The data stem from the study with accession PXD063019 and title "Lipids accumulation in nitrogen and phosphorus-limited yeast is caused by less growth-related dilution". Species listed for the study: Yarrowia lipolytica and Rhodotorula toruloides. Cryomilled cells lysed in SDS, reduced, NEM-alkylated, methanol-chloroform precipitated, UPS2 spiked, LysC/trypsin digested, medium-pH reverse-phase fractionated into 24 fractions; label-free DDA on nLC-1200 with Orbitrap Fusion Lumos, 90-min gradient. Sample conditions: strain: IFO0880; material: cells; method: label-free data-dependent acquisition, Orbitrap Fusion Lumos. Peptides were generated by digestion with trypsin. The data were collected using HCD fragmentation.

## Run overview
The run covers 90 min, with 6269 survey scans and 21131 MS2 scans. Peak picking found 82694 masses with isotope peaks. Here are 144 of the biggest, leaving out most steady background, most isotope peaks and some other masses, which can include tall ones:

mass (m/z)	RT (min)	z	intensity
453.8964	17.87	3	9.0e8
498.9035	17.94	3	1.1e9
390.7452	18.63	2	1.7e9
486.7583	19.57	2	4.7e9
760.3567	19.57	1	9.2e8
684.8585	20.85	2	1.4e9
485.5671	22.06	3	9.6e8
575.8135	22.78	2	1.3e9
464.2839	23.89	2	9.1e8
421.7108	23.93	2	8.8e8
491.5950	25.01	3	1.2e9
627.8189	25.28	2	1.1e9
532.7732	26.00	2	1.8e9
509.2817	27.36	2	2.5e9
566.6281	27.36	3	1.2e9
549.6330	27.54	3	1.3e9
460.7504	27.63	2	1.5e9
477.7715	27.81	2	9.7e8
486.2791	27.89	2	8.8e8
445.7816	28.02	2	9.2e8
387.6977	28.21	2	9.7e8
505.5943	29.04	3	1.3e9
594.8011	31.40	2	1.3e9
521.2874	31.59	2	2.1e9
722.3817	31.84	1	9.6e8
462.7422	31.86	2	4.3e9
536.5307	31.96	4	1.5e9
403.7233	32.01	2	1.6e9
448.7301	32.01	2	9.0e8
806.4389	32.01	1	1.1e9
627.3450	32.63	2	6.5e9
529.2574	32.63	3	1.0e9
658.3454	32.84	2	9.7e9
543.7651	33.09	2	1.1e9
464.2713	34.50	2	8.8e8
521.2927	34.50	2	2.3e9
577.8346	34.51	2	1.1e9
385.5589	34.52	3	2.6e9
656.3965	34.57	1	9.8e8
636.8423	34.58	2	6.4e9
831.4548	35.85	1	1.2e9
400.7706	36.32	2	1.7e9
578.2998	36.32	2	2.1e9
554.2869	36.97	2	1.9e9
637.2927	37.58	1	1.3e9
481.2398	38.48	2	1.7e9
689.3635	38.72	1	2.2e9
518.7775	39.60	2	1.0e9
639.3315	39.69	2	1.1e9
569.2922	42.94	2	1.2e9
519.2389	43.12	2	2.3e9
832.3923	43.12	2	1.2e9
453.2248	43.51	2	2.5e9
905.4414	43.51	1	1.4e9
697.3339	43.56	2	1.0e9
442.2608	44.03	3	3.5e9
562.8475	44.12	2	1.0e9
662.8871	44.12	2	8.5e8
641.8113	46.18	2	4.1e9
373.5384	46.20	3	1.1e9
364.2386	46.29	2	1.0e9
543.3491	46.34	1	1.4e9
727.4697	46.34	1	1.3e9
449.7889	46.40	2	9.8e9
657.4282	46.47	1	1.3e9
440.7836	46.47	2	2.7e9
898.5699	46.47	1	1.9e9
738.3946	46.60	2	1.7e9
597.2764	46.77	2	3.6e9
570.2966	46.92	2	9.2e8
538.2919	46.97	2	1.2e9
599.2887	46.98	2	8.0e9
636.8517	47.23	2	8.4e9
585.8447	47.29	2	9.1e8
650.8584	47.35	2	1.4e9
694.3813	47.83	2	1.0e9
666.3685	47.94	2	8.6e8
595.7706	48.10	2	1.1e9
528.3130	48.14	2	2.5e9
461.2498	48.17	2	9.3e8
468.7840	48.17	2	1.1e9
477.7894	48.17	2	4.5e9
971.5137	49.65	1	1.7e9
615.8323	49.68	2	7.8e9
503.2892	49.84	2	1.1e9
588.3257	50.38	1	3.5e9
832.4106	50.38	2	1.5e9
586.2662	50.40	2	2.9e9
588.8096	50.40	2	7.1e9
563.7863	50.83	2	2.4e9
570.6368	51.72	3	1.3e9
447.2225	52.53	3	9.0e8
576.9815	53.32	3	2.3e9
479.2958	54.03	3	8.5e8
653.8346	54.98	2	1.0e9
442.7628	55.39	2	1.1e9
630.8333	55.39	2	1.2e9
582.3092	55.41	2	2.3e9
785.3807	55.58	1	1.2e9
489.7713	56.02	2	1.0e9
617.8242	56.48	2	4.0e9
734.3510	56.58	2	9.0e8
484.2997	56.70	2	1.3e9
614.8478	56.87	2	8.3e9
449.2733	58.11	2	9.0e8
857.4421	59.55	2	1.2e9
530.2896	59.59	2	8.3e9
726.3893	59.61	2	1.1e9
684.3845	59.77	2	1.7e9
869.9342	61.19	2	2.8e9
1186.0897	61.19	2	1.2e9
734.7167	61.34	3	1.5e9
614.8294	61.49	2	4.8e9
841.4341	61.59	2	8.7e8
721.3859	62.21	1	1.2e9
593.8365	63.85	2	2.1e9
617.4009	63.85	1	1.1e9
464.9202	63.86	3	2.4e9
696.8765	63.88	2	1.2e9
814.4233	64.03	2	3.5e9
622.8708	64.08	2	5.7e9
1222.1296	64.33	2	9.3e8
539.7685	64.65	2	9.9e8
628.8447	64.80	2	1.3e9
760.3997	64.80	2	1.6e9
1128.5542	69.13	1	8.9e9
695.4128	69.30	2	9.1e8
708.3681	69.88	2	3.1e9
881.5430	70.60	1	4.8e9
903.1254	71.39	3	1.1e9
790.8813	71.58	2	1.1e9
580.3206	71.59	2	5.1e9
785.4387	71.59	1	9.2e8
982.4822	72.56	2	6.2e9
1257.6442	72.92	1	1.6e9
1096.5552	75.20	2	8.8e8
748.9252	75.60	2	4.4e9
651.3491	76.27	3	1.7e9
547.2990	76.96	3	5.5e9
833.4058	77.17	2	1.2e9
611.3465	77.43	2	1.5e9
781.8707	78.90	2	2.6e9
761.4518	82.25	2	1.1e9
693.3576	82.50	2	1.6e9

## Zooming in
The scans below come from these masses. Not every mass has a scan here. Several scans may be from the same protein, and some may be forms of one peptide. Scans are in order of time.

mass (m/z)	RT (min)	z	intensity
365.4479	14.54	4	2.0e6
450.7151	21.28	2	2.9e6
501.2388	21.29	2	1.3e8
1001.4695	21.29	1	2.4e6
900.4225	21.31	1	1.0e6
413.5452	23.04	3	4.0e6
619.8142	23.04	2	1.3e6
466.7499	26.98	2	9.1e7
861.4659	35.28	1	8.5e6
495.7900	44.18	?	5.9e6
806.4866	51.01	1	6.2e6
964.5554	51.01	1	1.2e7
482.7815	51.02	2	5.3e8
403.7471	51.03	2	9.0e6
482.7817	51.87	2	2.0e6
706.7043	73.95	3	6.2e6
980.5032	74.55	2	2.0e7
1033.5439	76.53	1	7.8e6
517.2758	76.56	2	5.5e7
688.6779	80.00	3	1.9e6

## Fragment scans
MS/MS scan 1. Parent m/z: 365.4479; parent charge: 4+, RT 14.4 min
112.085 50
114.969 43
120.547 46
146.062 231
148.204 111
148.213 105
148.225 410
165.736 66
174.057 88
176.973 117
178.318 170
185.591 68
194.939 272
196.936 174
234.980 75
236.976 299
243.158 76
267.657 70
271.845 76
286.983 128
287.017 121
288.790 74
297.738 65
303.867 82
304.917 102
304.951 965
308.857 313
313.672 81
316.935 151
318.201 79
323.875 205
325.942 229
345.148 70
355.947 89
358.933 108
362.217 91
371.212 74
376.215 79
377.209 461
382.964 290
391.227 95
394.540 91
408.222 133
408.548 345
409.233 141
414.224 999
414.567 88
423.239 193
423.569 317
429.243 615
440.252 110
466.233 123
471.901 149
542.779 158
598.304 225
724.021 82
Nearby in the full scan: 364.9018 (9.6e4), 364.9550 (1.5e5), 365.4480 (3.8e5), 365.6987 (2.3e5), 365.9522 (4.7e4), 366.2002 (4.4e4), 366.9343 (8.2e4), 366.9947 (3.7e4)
Top hit: no peptide assigned

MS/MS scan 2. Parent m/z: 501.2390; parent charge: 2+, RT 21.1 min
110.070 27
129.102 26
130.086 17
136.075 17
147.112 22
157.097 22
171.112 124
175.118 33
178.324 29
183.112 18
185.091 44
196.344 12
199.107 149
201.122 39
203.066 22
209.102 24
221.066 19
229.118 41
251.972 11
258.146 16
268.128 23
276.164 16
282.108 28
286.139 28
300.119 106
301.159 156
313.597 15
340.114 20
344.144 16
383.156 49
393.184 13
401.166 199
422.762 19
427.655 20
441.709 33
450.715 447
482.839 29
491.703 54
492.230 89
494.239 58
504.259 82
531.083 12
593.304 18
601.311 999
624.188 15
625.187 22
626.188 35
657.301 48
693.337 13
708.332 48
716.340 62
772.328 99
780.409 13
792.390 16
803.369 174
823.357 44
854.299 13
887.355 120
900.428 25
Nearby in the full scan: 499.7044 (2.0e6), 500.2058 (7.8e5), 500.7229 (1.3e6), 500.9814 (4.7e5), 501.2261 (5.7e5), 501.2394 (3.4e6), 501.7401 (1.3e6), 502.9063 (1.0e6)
Top hit: TPSDPPMTR - confident
Source protein: BY PROTMAP: gi|472581792|gb|EMS19507.1| translation initiation factor eIF-4B [Rhodosporidium toruloides NP11] gi|647402528|emb|CDR48761.1| RHTO0S20e00826g1_1 [Rhodosporidium toruloides] (FGENESH: predicted gene_15.31, A0A0K3CMK3)
Peaks accounted for: [(175.118, "y1"), (276.164, "y2"), (504.259, "y4"), (601.311, "y5"), (301.159, "y5 2+"), (716.340, "y6"), (803.369, "y7"), (900.428, "y8"), (450.715, "y8 2+"), (199.107, "b2"), (286.139, "b3"), (401.166, "b4"), (393.184, "y7-H2O 2+"), (441.709, "y8-H2O 2+"), (268.128, "b3-H2O"), (383.156, "b4-H2O"), (171.112, "a2"), (258.146, "a3"), (492.230, "parent-H2O 2+"), (157.097, "internal PS-CO"), (185.091, "internal PS"), (203.066, "internal SD"), (282.108, "internal PSD-H2O"), (300.119, "internal PSD")]
Likely also present: IDDYAM[+15.9949]TR [z=2] - b2 229.118, b3 344.144, y4 494.239, y5 657.301, y6 772.328, y7 887.355

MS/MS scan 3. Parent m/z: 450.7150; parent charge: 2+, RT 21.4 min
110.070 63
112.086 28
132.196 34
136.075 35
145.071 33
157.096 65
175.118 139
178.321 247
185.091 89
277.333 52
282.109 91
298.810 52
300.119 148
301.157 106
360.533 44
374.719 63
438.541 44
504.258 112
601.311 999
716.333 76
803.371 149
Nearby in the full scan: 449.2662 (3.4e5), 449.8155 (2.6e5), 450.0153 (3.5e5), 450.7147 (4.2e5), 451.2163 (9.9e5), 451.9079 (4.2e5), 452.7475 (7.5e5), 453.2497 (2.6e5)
Relative to scan 2, this peptide measures about 101.05 Da lighter. The two peak together, so the shorter may have broken off the longer in the ion source. Shared peaks include that scan's y1, y4, y5, y5 2+, y6 and y7. Moved by the same mass: scan 2's b3 to 185.091 (b2 here), b4 to 300.119 (b3 here).
Top hit: PSDPPMTR - confident
Source protein: BY PROTMAP: gi|472581792|gb|EMS19507.1| translation initiation factor eIF-4B [Rhodosporidium toruloides NP11] gi|647402528|emb|CDR48761.1| RHTO0S20e00826g1_1 [Rhodosporidium toruloides] (FGENESH: predicted gene_15.31, A0A0K3CMK3)
Peaks accounted for: [(175.118, "y1"), (504.258, "y4"), (601.311, "y5"), (301.157, "y5 2+"), (716.333, "y6"), (803.371, "y7"), (185.091, "b2"), (300.119, "b3"), (282.109, "b3-H2O"), (157.096, "a2"), (112.086, "imm(R-NH3)")]

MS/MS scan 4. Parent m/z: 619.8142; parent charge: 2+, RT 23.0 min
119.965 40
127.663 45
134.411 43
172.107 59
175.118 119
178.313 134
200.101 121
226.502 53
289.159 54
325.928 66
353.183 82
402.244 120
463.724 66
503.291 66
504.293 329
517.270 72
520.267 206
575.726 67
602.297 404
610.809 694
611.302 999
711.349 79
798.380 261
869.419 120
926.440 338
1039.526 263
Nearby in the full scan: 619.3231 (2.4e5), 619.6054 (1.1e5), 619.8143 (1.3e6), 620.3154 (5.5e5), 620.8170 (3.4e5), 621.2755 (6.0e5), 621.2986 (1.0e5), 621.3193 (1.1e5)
Top hit: QALGASGHDLGGR - confident
Source protein: BY PROTMAP: gi|472581792|gb|EMS19507.1| translation initiation factor eIF-4B [Rhodosporidium toruloides NP11] gi|647402528|emb|CDR48761.1| RHTO0S20e00826g1_1 [Rhodosporidium toruloides] (FGENESH: predicted gene_15.31, A0A0K3CMK3)
Peaks accounted for: [(175.118, "y1"), (289.159, "y3"), (402.244, "y4"), (517.270, "y5"), (711.349, "y7"), (798.380, "y8"), (869.419, "y9"), (926.440, "y10"), (463.724, "y10 2+"), (1039.526, "y11"), (520.267, "y11 2+"), (200.101, "b2"), (353.183, "b4-NH3"), (172.107, "a2"), (610.809, "parent-H2O 2+"), (611.302, "parent-NH3 2+")]

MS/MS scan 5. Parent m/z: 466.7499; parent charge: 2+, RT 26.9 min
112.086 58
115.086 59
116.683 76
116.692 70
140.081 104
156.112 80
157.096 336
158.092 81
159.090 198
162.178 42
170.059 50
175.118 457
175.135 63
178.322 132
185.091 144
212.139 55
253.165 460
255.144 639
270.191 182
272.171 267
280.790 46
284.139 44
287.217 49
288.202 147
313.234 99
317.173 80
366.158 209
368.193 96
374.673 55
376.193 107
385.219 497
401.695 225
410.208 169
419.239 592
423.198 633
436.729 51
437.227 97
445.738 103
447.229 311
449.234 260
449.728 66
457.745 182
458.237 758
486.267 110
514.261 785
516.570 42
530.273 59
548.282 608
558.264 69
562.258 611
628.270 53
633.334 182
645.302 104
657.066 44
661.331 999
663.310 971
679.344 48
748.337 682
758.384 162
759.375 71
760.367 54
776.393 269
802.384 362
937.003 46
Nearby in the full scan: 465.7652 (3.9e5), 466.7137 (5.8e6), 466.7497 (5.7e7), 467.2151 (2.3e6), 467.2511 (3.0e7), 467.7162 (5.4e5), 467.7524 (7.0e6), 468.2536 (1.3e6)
Top hit: LRDEFPR - fairly confident
Source protein: Aldo/keto reductase family-domain containing protein (FGENESH: predicted gene_9.390, A0A0K3CJT2)
Peaks accounted for: [(175.118, "y1"), (272.171, "y2"), (419.239, "y3"), (548.282, "y4"), (663.310, "y5"), (410.208, "y6 2+"), (270.191, "b2"), (385.219, "b3"), (514.261, "b4"), (661.331, "b5"), (758.384, "b6"), (158.092, "y1-NH3"), (255.144, "y2-NH3"), (530.273, "y4-H2O"), (645.302, "y5-H2O"), (802.384, "y6-NH3"), (401.695, "y6-NH3 2+"), (253.165, "b2-NH3"), (368.193, "b3-NH3"), (486.267, "a4"), (633.334, "a5"), (457.745, "parent-H2O 2+"), (458.237, "parent-NH3 2+"), (112.086, "imm(R-NH3)")]
Likely also present: SPWDASNR [z=2] - b2 185.091, y3 376.193, y4 447.229, y5 562.258, y6 748.337

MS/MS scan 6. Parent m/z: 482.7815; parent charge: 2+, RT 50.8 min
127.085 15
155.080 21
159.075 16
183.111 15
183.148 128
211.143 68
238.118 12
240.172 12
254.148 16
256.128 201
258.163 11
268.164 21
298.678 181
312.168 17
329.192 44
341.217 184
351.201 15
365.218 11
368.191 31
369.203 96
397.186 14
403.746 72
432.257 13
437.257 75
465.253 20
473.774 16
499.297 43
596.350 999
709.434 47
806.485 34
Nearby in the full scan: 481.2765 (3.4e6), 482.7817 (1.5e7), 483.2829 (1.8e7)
Top hit: TGPLPGLPGR - confident
Source protein: BY PROTMAP: gi|472581792|gb|EMS19507.1| translation initiation factor eIF-4B [Rhodosporidium toruloides NP11] gi|647402528|emb|CDR48761.1| RHTO0S20e00826g1_1 [Rhodosporidium toruloides] (FGENESH: predicted gene_15.31, A0A0K3CMK3)
Peaks accounted for: [(329.192, "y3"), (499.297, "y5"), (596.350, "y6"), (298.678, "y6 2+"), (709.434, "y7"), (806.485, "y8"), (403.746, "y8 2+"), (432.257, "y9 2+"), (159.075, "b2"), (256.128, "b3"), (312.168, "y3-NH3"), (238.118, "b3-H2O"), (351.201, "b4-H2O"), (473.774, "parent-H2O 2+"), (127.085, "internal GP-CO"), (155.080, "internal GP"), (183.148, "internal PL-CO"), (211.143, "internal PL"), (268.164, "internal GPL"), (365.218, "internal GPLP")]

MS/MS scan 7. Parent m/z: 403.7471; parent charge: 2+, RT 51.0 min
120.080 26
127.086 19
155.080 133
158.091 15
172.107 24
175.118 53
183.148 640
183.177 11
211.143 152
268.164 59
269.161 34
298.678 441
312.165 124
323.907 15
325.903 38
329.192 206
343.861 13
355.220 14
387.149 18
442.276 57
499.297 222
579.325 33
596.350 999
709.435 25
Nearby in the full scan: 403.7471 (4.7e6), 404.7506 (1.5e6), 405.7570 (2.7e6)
Relative to scan 6, the neutral mass is about 158.07 Da lighter. The two peak together, so the shorter may have broken off the longer in the ion source. Recurring here: that scan's y3, y5, y6, y6 2+ and y7.
Top hit: PLPGLPGR - confident
Source protein: BY PROTMAP: gi|472581792|gb|EMS19507.1| translation initiation factor eIF-4B [Rhodosporidium toruloides NP11] gi|647402528|emb|CDR48761.1| RHTO0S20e00826g1_1 [Rhodosporidium toruloides] (FGENESH: predicted gene_15.31, A0A0K3CMK3)
Peaks accounted for: [(175.118, "y1"), (329.192, "y3"), (442.276, "y4"), (499.297, "y5"), (596.350, "y6"), (298.678, "y6 2+"), (709.435, "y7"), (355.220, "y7 2+"), (211.143, "b2"), (158.091, "y1-NH3"), (312.165, "y3-NH3"), (579.325, "y6-NH3"), (183.148, "a2"), (127.086, "internal PG-CO"), (155.080, "internal PG"), (268.164, "internal LPG")]

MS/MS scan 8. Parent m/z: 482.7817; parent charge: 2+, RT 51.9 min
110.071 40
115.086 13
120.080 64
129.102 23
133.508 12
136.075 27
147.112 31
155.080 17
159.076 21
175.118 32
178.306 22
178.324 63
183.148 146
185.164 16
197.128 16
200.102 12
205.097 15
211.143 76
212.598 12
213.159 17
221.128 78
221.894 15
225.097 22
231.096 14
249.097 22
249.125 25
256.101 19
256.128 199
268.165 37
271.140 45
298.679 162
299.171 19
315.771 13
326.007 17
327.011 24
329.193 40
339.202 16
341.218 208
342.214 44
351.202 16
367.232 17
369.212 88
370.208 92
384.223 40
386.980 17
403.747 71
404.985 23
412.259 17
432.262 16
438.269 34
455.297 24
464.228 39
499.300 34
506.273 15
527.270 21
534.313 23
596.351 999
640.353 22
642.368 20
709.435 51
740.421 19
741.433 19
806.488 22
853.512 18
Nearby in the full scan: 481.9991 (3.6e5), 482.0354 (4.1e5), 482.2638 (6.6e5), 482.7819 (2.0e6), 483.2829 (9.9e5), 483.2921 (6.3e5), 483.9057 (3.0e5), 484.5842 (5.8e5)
Same precursor as scan 6. The peaks in common include that scan's y3, y5, y6, y6 2+, y7, y8, y8 2+ and y9 2+.
Top hit: TGPLPGLPGR - confident
Source protein: BY PROTMAP: gi|472581792|gb|EMS19507.1| translation initiation factor eIF-4B [Rhodosporidium toruloides NP11] gi|647402528|emb|CDR48761.1| RHTO0S20e00826g1_1 [Rhodosporidium toruloides] (FGENESH: predicted gene_15.31, A0A0K3CMK3)
Peaks accounted for: [(175.118, "y1"), (329.193, "y3"), (499.300, "y5"), (596.351, "y6"), (298.679, "y6 2+"), (709.435, "y7"), (806.488, "y8"), (403.747, "y8 2+"), (432.262, "y9 2+"), (159.076, "b2"), (256.128, "b3"), (369.212, "b4"), (351.202, "b4-H2O"), (341.218, "a4"), (155.080, "internal GP"), (183.148, "internal PL-CO"), (211.143, "internal PL"), (268.165, "internal GPL")]

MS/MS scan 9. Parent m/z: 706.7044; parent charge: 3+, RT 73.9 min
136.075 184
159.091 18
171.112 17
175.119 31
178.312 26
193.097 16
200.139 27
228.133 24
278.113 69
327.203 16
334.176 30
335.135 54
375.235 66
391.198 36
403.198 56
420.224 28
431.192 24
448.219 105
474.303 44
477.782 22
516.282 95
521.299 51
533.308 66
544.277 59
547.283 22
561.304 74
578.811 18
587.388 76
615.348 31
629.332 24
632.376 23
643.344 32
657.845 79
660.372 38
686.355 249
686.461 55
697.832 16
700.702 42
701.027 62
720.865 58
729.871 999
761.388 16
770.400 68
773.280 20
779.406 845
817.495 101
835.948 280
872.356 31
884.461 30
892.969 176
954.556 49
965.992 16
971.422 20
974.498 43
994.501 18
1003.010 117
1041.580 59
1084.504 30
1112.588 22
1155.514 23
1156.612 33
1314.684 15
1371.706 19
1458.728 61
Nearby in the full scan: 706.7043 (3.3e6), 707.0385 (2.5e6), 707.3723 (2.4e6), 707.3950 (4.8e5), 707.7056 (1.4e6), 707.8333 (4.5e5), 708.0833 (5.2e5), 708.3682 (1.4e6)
Top hit: LGYNLVSGGTDSHMVLVSLR - confident
Source protein: Serine hydroxymethyltransferase (B0I71DRAFT_93308, A0A1D8NIN3, Yarrowia lipolytica)
Peaks accounted for: [(175.119, "y1"), (375.235, "y3"), (474.303, "y4"), (587.388, "y5"), (686.461, "y6"), (817.495, "y7"), (954.556, "y8"), (477.782, "y8 2+"), (1041.580, "y9"), (521.299, "y9 2+"), (1156.612, "y10"), (578.811, "y10 2+"), (629.332, "y11 2+"), (1314.684, "y12"), (657.845, "y12 2+"), (1371.706, "y13"), (686.355, "y13 2+"), (1458.728, "y14"), (729.871, "y14 2+"), (779.406, "y15 2+"), (835.948, "y16 2+"), (892.969, "y17 2+"), (974.498, "y18 2+"), (1003.010, "y19 2+"), (171.112, "b2"), (334.176, "b3"), (448.219, "b4"), (561.304, "b5"), (660.372, "b6"), (720.865, "y14-H2O 2+"), (770.400, "y15-H2O 2+"), (884.461, "y17-NH3 2+"), (965.992, "y18-NH3 2+"), (994.501, "y19-NH3 2+"), (431.192, "b4-NH3"), (544.277, "b5-NH3"), (643.344, "b6-NH3"), (420.224, "a4"), (533.308, "a5"), (632.376, "a6"), (700.702, "parent-H2O 3+"), (701.027, "parent-NH3 3+"), (200.139, "internal NL-CO"), (228.133, "internal NL"), (278.113, "internal YN"), (327.203, "internal NLV"), (335.135, "internal GYN"), (391.198, "internal YNL"), (136.075, "imm(Y)")]

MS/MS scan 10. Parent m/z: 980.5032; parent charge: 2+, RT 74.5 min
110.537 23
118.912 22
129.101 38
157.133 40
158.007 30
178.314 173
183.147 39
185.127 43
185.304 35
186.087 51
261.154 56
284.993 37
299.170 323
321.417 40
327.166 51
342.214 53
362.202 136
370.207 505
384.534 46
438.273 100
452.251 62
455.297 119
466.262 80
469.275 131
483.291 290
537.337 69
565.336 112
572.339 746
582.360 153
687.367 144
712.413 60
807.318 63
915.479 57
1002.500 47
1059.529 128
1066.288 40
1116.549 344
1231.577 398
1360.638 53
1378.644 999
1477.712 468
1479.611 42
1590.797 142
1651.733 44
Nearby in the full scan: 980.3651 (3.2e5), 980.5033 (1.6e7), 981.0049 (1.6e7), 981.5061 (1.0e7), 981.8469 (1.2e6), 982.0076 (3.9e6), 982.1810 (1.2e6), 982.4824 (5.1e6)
Top hit: ALNALVFDGGSEVDPITNK - confident
Source protein: RNase III domain-containing protein (AAT19DRAFT_12885, A0A2T0ACZ2)
Peaks accounted for: [(261.154, "y2"), (362.202, "y3"), (572.339, "y5"), (687.367, "y6"), (915.479, "y8"), (1002.500, "y9"), (1059.529, "y10"), (1116.549, "y11"), (1231.577, "y12"), (1378.644, "y13"), (1477.712, "y14"), (1590.797, "y15"), (185.127, "b2"), (299.170, "b3"), (370.207, "b4"), (483.291, "b5"), (582.360, "b6"), (129.101, "y1-H2O"), (1360.638, "y13-H2O"), (466.262, "b5-NH3"), (565.336, "b6-NH3"), (157.133, "a2"), (342.214, "a4"), (455.297, "a5"), (186.087, "internal NA")]

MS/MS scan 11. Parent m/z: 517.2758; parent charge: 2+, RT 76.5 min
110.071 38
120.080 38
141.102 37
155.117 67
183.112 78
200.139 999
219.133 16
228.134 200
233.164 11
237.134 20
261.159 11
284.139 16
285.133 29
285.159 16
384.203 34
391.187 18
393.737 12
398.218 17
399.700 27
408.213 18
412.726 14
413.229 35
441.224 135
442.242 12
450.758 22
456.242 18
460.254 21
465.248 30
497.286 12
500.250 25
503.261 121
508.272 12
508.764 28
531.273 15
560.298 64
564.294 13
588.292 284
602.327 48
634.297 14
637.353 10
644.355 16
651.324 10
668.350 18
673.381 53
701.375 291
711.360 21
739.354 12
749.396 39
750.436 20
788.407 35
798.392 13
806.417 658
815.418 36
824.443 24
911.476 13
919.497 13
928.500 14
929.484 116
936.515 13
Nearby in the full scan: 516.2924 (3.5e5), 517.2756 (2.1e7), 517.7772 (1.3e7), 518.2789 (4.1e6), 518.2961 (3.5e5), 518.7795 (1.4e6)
Top hit: NIGFVHFLS - confident
Source protein: BY PROTMAP: gi|472586995|gb|EMS24494.1| differentiation regulator, Nrd1 [Rhodosporidium toruloides NP11] gi|647394820|emb|CDR36054.1| RHTO0S01e13190g1_1 [Rhodosporidium toruloides] (FGENESH: predicted gene_2.321, A0A0K3CDQ9)
Peaks accounted for: [(219.133, "y2"), (503.261, "y4"), (602.327, "y5"), (749.396, "y6"), (806.417, "y7"), (919.497, "y8"), (460.254, "y8 2+"), (228.134, "b2"), (668.350, "b6"), (815.418, "b7"), (408.213, "b7 2+"), (928.500, "b8"), (788.407, "y7-H2O"), (651.324, "b6-NH3"), (798.392, "b7-NH3"), (399.700, "b7-NH3 2+"), (911.476, "b8-NH3"), (456.242, "b8-NH3 2+"), (200.139, "a2"), (508.272, "parent-H2O 2+"), (508.764, "parent-NH3 2+"), (233.164, "internal FL-CO"), (237.134, "internal VH"), (261.159, "internal FL"), (285.133, "internal HF"), (384.203, "internal FVH"), (398.218, "internal HFL"), (441.224, "internal GFVH"), (497.286, "internal VHFL"), (531.273, "internal FVHF"), (110.071, "imm(H)"), (120.080, "imm(F)")]

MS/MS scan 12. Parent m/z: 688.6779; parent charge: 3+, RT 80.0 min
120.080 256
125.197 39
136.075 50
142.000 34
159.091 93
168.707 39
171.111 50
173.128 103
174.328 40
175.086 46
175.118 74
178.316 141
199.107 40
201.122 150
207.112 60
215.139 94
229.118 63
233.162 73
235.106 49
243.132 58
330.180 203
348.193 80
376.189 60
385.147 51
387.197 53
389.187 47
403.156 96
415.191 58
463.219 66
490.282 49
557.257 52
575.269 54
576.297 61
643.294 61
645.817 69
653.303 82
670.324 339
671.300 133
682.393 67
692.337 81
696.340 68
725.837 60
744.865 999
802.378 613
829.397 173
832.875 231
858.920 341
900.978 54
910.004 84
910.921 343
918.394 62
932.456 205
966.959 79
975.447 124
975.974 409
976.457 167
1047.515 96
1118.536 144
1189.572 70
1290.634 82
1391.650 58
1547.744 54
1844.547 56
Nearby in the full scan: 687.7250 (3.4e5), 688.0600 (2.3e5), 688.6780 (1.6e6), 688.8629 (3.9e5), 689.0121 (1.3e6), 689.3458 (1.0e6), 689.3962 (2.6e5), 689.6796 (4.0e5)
Top hit: ISFLDPTTAAAFHSDALMR - confident
Source protein: BY PROTMAP: gi|472586995|gb|EMS24494.1| differentiation regulator, Nrd1 [Rhodosporidium toruloides NP11] gi|647394820|emb|CDR36054.1| RHTO0S01e13190g1_1 [Rhodosporidium toruloides] (FGENESH: predicted gene_2.321, A0A0K3CDQ9)
Peaks accounted for: [(175.118, "y1"), (490.282, "y4"), (692.337, "y6"), (829.397, "y7"), (976.457, "y8"), (1047.515, "y9"), (1118.536, "y10"), (1189.572, "y11"), (1290.634, "y12"), (645.817, "y12 2+"), (1391.650, "y13"), (696.340, "y13 2+"), (744.865, "y14 2+"), (802.378, "y15 2+"), (858.920, "y16 2+"), (932.456, "y17 2+"), (975.974, "y18 2+"), (201.122, "b2"), (348.193, "b3"), (576.297, "b5"), (966.959, "y18-H2O 2+"), (330.180, "b3-H2O"), (173.128, "a2"), (171.111, "internal PT-CO"), (199.107, "internal PT"), (207.112, "internal SF-CO"), (229.118, "internal LD"), (235.106, "internal SF"), (376.189, "internal FLD"), (463.219, "internal SFLD"), (120.080, "imm(F)")]

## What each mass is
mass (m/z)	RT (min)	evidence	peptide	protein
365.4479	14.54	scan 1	not assigned	-
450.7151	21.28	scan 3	PSDPPMTR	BY PROTMAP: gi|472581792|gb|EMS19507.1| translation initiation factor eIF-4B [Rhodosporidium toruloides NP11] gi|647402528|emb|CDR48761.1| RHTO0S20e00826g1_1 [Rhodosporidium toruloides] (A0A0K3CMK3)
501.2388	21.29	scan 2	TPSDPPMTR	BY PROTMAP: gi|472581792|gb|EMS19507.1| translation initiation factor eIF-4B [Rhodosporidium toruloides NP11] gi|647402528|emb|CDR48761.1| RHTO0S20e00826g1_1 [Rhodosporidium toruloides] (A0A0K3CMK3)
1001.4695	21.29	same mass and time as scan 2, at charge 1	TPSDPPMTR	BY PROTMAP: gi|472581792|gb|EMS19507.1| translation initiation factor eIF-4B [Rhodosporidium toruloides NP11] gi|647402528|emb|CDR48761.1| RHTO0S20e00826g1_1 [Rhodosporidium toruloides] (A0A0K3CMK3)
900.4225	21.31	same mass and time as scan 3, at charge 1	PSDPPMTR	BY PROTMAP: gi|472581792|gb|EMS19507.1| translation initiation factor eIF-4B [Rhodosporidium toruloides NP11] gi|647402528|emb|CDR48761.1| RHTO0S20e00826g1_1 [Rhodosporidium toruloides] (A0A0K3CMK3)
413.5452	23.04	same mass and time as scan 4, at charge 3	QALGASGHDLGGR	BY PROTMAP: gi|472581792|gb|EMS19507.1| translation initiation factor eIF-4B [Rhodosporidium toruloides NP11] gi|647402528|emb|CDR48761.1| RHTO0S20e00826g1_1 [Rhodosporidium toruloides] (A0A0K3CMK3)
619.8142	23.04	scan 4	QALGASGHDLGGR	BY PROTMAP: gi|472581792|gb|EMS19507.1| translation initiation factor eIF-4B [Rhodosporidium toruloides NP11] gi|647402528|emb|CDR48761.1| RHTO0S20e00826g1_1 [Rhodosporidium toruloides] (A0A0K3CMK3)
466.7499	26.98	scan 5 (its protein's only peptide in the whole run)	LRDEFPR	Aldo/keto reductase family-domain containing protein (A0A0K3CJT2) (rests on one peptide)
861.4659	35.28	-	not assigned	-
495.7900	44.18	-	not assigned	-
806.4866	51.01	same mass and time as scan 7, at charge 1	PLPGLPGR	BY PROTMAP: gi|472581792|gb|EMS19507.1| translation initiation factor eIF-4B [Rhodosporidium toruloides NP11] gi|647402528|emb|CDR48761.1| RHTO0S20e00826g1_1 [Rhodosporidium toruloides] (A0A0K3CMK3)
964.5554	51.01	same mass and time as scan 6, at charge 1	TGPLPGLPGR	BY PROTMAP: gi|472581792|gb|EMS19507.1| translation initiation factor eIF-4B [Rhodosporidium toruloides NP11] gi|647402528|emb|CDR48761.1| RHTO0S20e00826g1_1 [Rhodosporidium toruloides] (A0A0K3CMK3)
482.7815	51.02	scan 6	TGPLPGLPGR	BY PROTMAP: gi|472581792|gb|EMS19507.1| translation initiation factor eIF-4B [Rhodosporidium toruloides NP11] gi|647402528|emb|CDR48761.1| RHTO0S20e00826g1_1 [Rhodosporidium toruloides] (A0A0K3CMK3)
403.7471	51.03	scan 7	PLPGLPGR	BY PROTMAP: gi|472581792|gb|EMS19507.1| translation initiation factor eIF-4B [Rhodosporidium toruloides NP11] gi|647402528|emb|CDR48761.1| RHTO0S20e00826g1_1 [Rhodosporidium toruloides] (A0A0K3CMK3)
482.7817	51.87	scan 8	TGPLPGLPGR	BY PROTMAP: gi|472581792|gb|EMS19507.1| translation initiation factor eIF-4B [Rhodosporidium toruloides NP11] gi|647402528|emb|CDR48761.1| RHTO0S20e00826g1_1 [Rhodosporidium toruloides] (A0A0K3CMK3)
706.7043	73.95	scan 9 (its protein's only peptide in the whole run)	LGYNLVSGGTDSHMVLVSLR	Serine hydroxymethyltransferase (A0A1D8NIN3) (rests on one peptide)
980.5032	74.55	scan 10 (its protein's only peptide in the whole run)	ALNALVFDGGSEVDPITNK	RNase III domain-containing protein (A0A2T0ACZ2) (rests on one peptide)
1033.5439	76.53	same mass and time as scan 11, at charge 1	NIGFVHFLS	BY PROTMAP: gi|472586995|gb|EMS24494.1| differentiation regulator, Nrd1 [Rhodosporidium toruloides NP11] gi|647394820|emb|CDR36054.1| RHTO0S01e13190g1_1 [Rhodosporidium toruloides] (A0A0K3CDQ9)
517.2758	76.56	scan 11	NIGFVHFLS	BY PROTMAP: gi|472586995|gb|EMS24494.1| differentiation regulator, Nrd1 [Rhodosporidium toruloides NP11] gi|647394820|emb|CDR36054.1| RHTO0S01e13190g1_1 [Rhodosporidium toruloides] (A0A0K3CDQ9)
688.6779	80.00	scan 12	ISFLDPTTAAAFHSDALMR	BY PROTMAP: gi|472586995|gb|EMS24494.1| differentiation regulator, Nrd1 [Rhodosporidium toruloides NP11] gi|647394820|emb|CDR36054.1| RHTO0S01e13190g1_1 [Rhodosporidium toruloides] (A0A0K3CDQ9)

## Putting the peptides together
- Scans 2, 3, 4, 6, 7 and 8: 5 peptides of BY PROTMAP: gi|472581792|gb|EMS19507.1| translation initiation factor eIF-4B [Rhodosporidium toruloides NP11] gi|647402528|emb|CDR48761.1| RHTO0S20e00826g1_1 [Rhodosporidium toruloides] (FGENESH: predicted gene_15.31, A0A0K3CMK3). These scans cover residues 148-160, 186-195 and 334-342 of its 501 residues.
- Scans 11 and 12: 2 peptides of BY PROTMAP: gi|472586995|gb|EMS24494.1| differentiation regulator, Nrd1 [Rhodosporidium toruloides NP11] gi|647394820|emb|CDR36054.1| RHTO0S01e13190g1_1 [Rhodosporidium toruloides] (FGENESH: predicted gene_2.321, A0A0K3CDQ9). These scans cover residues 333-351 and 421-429 of its 777 residues.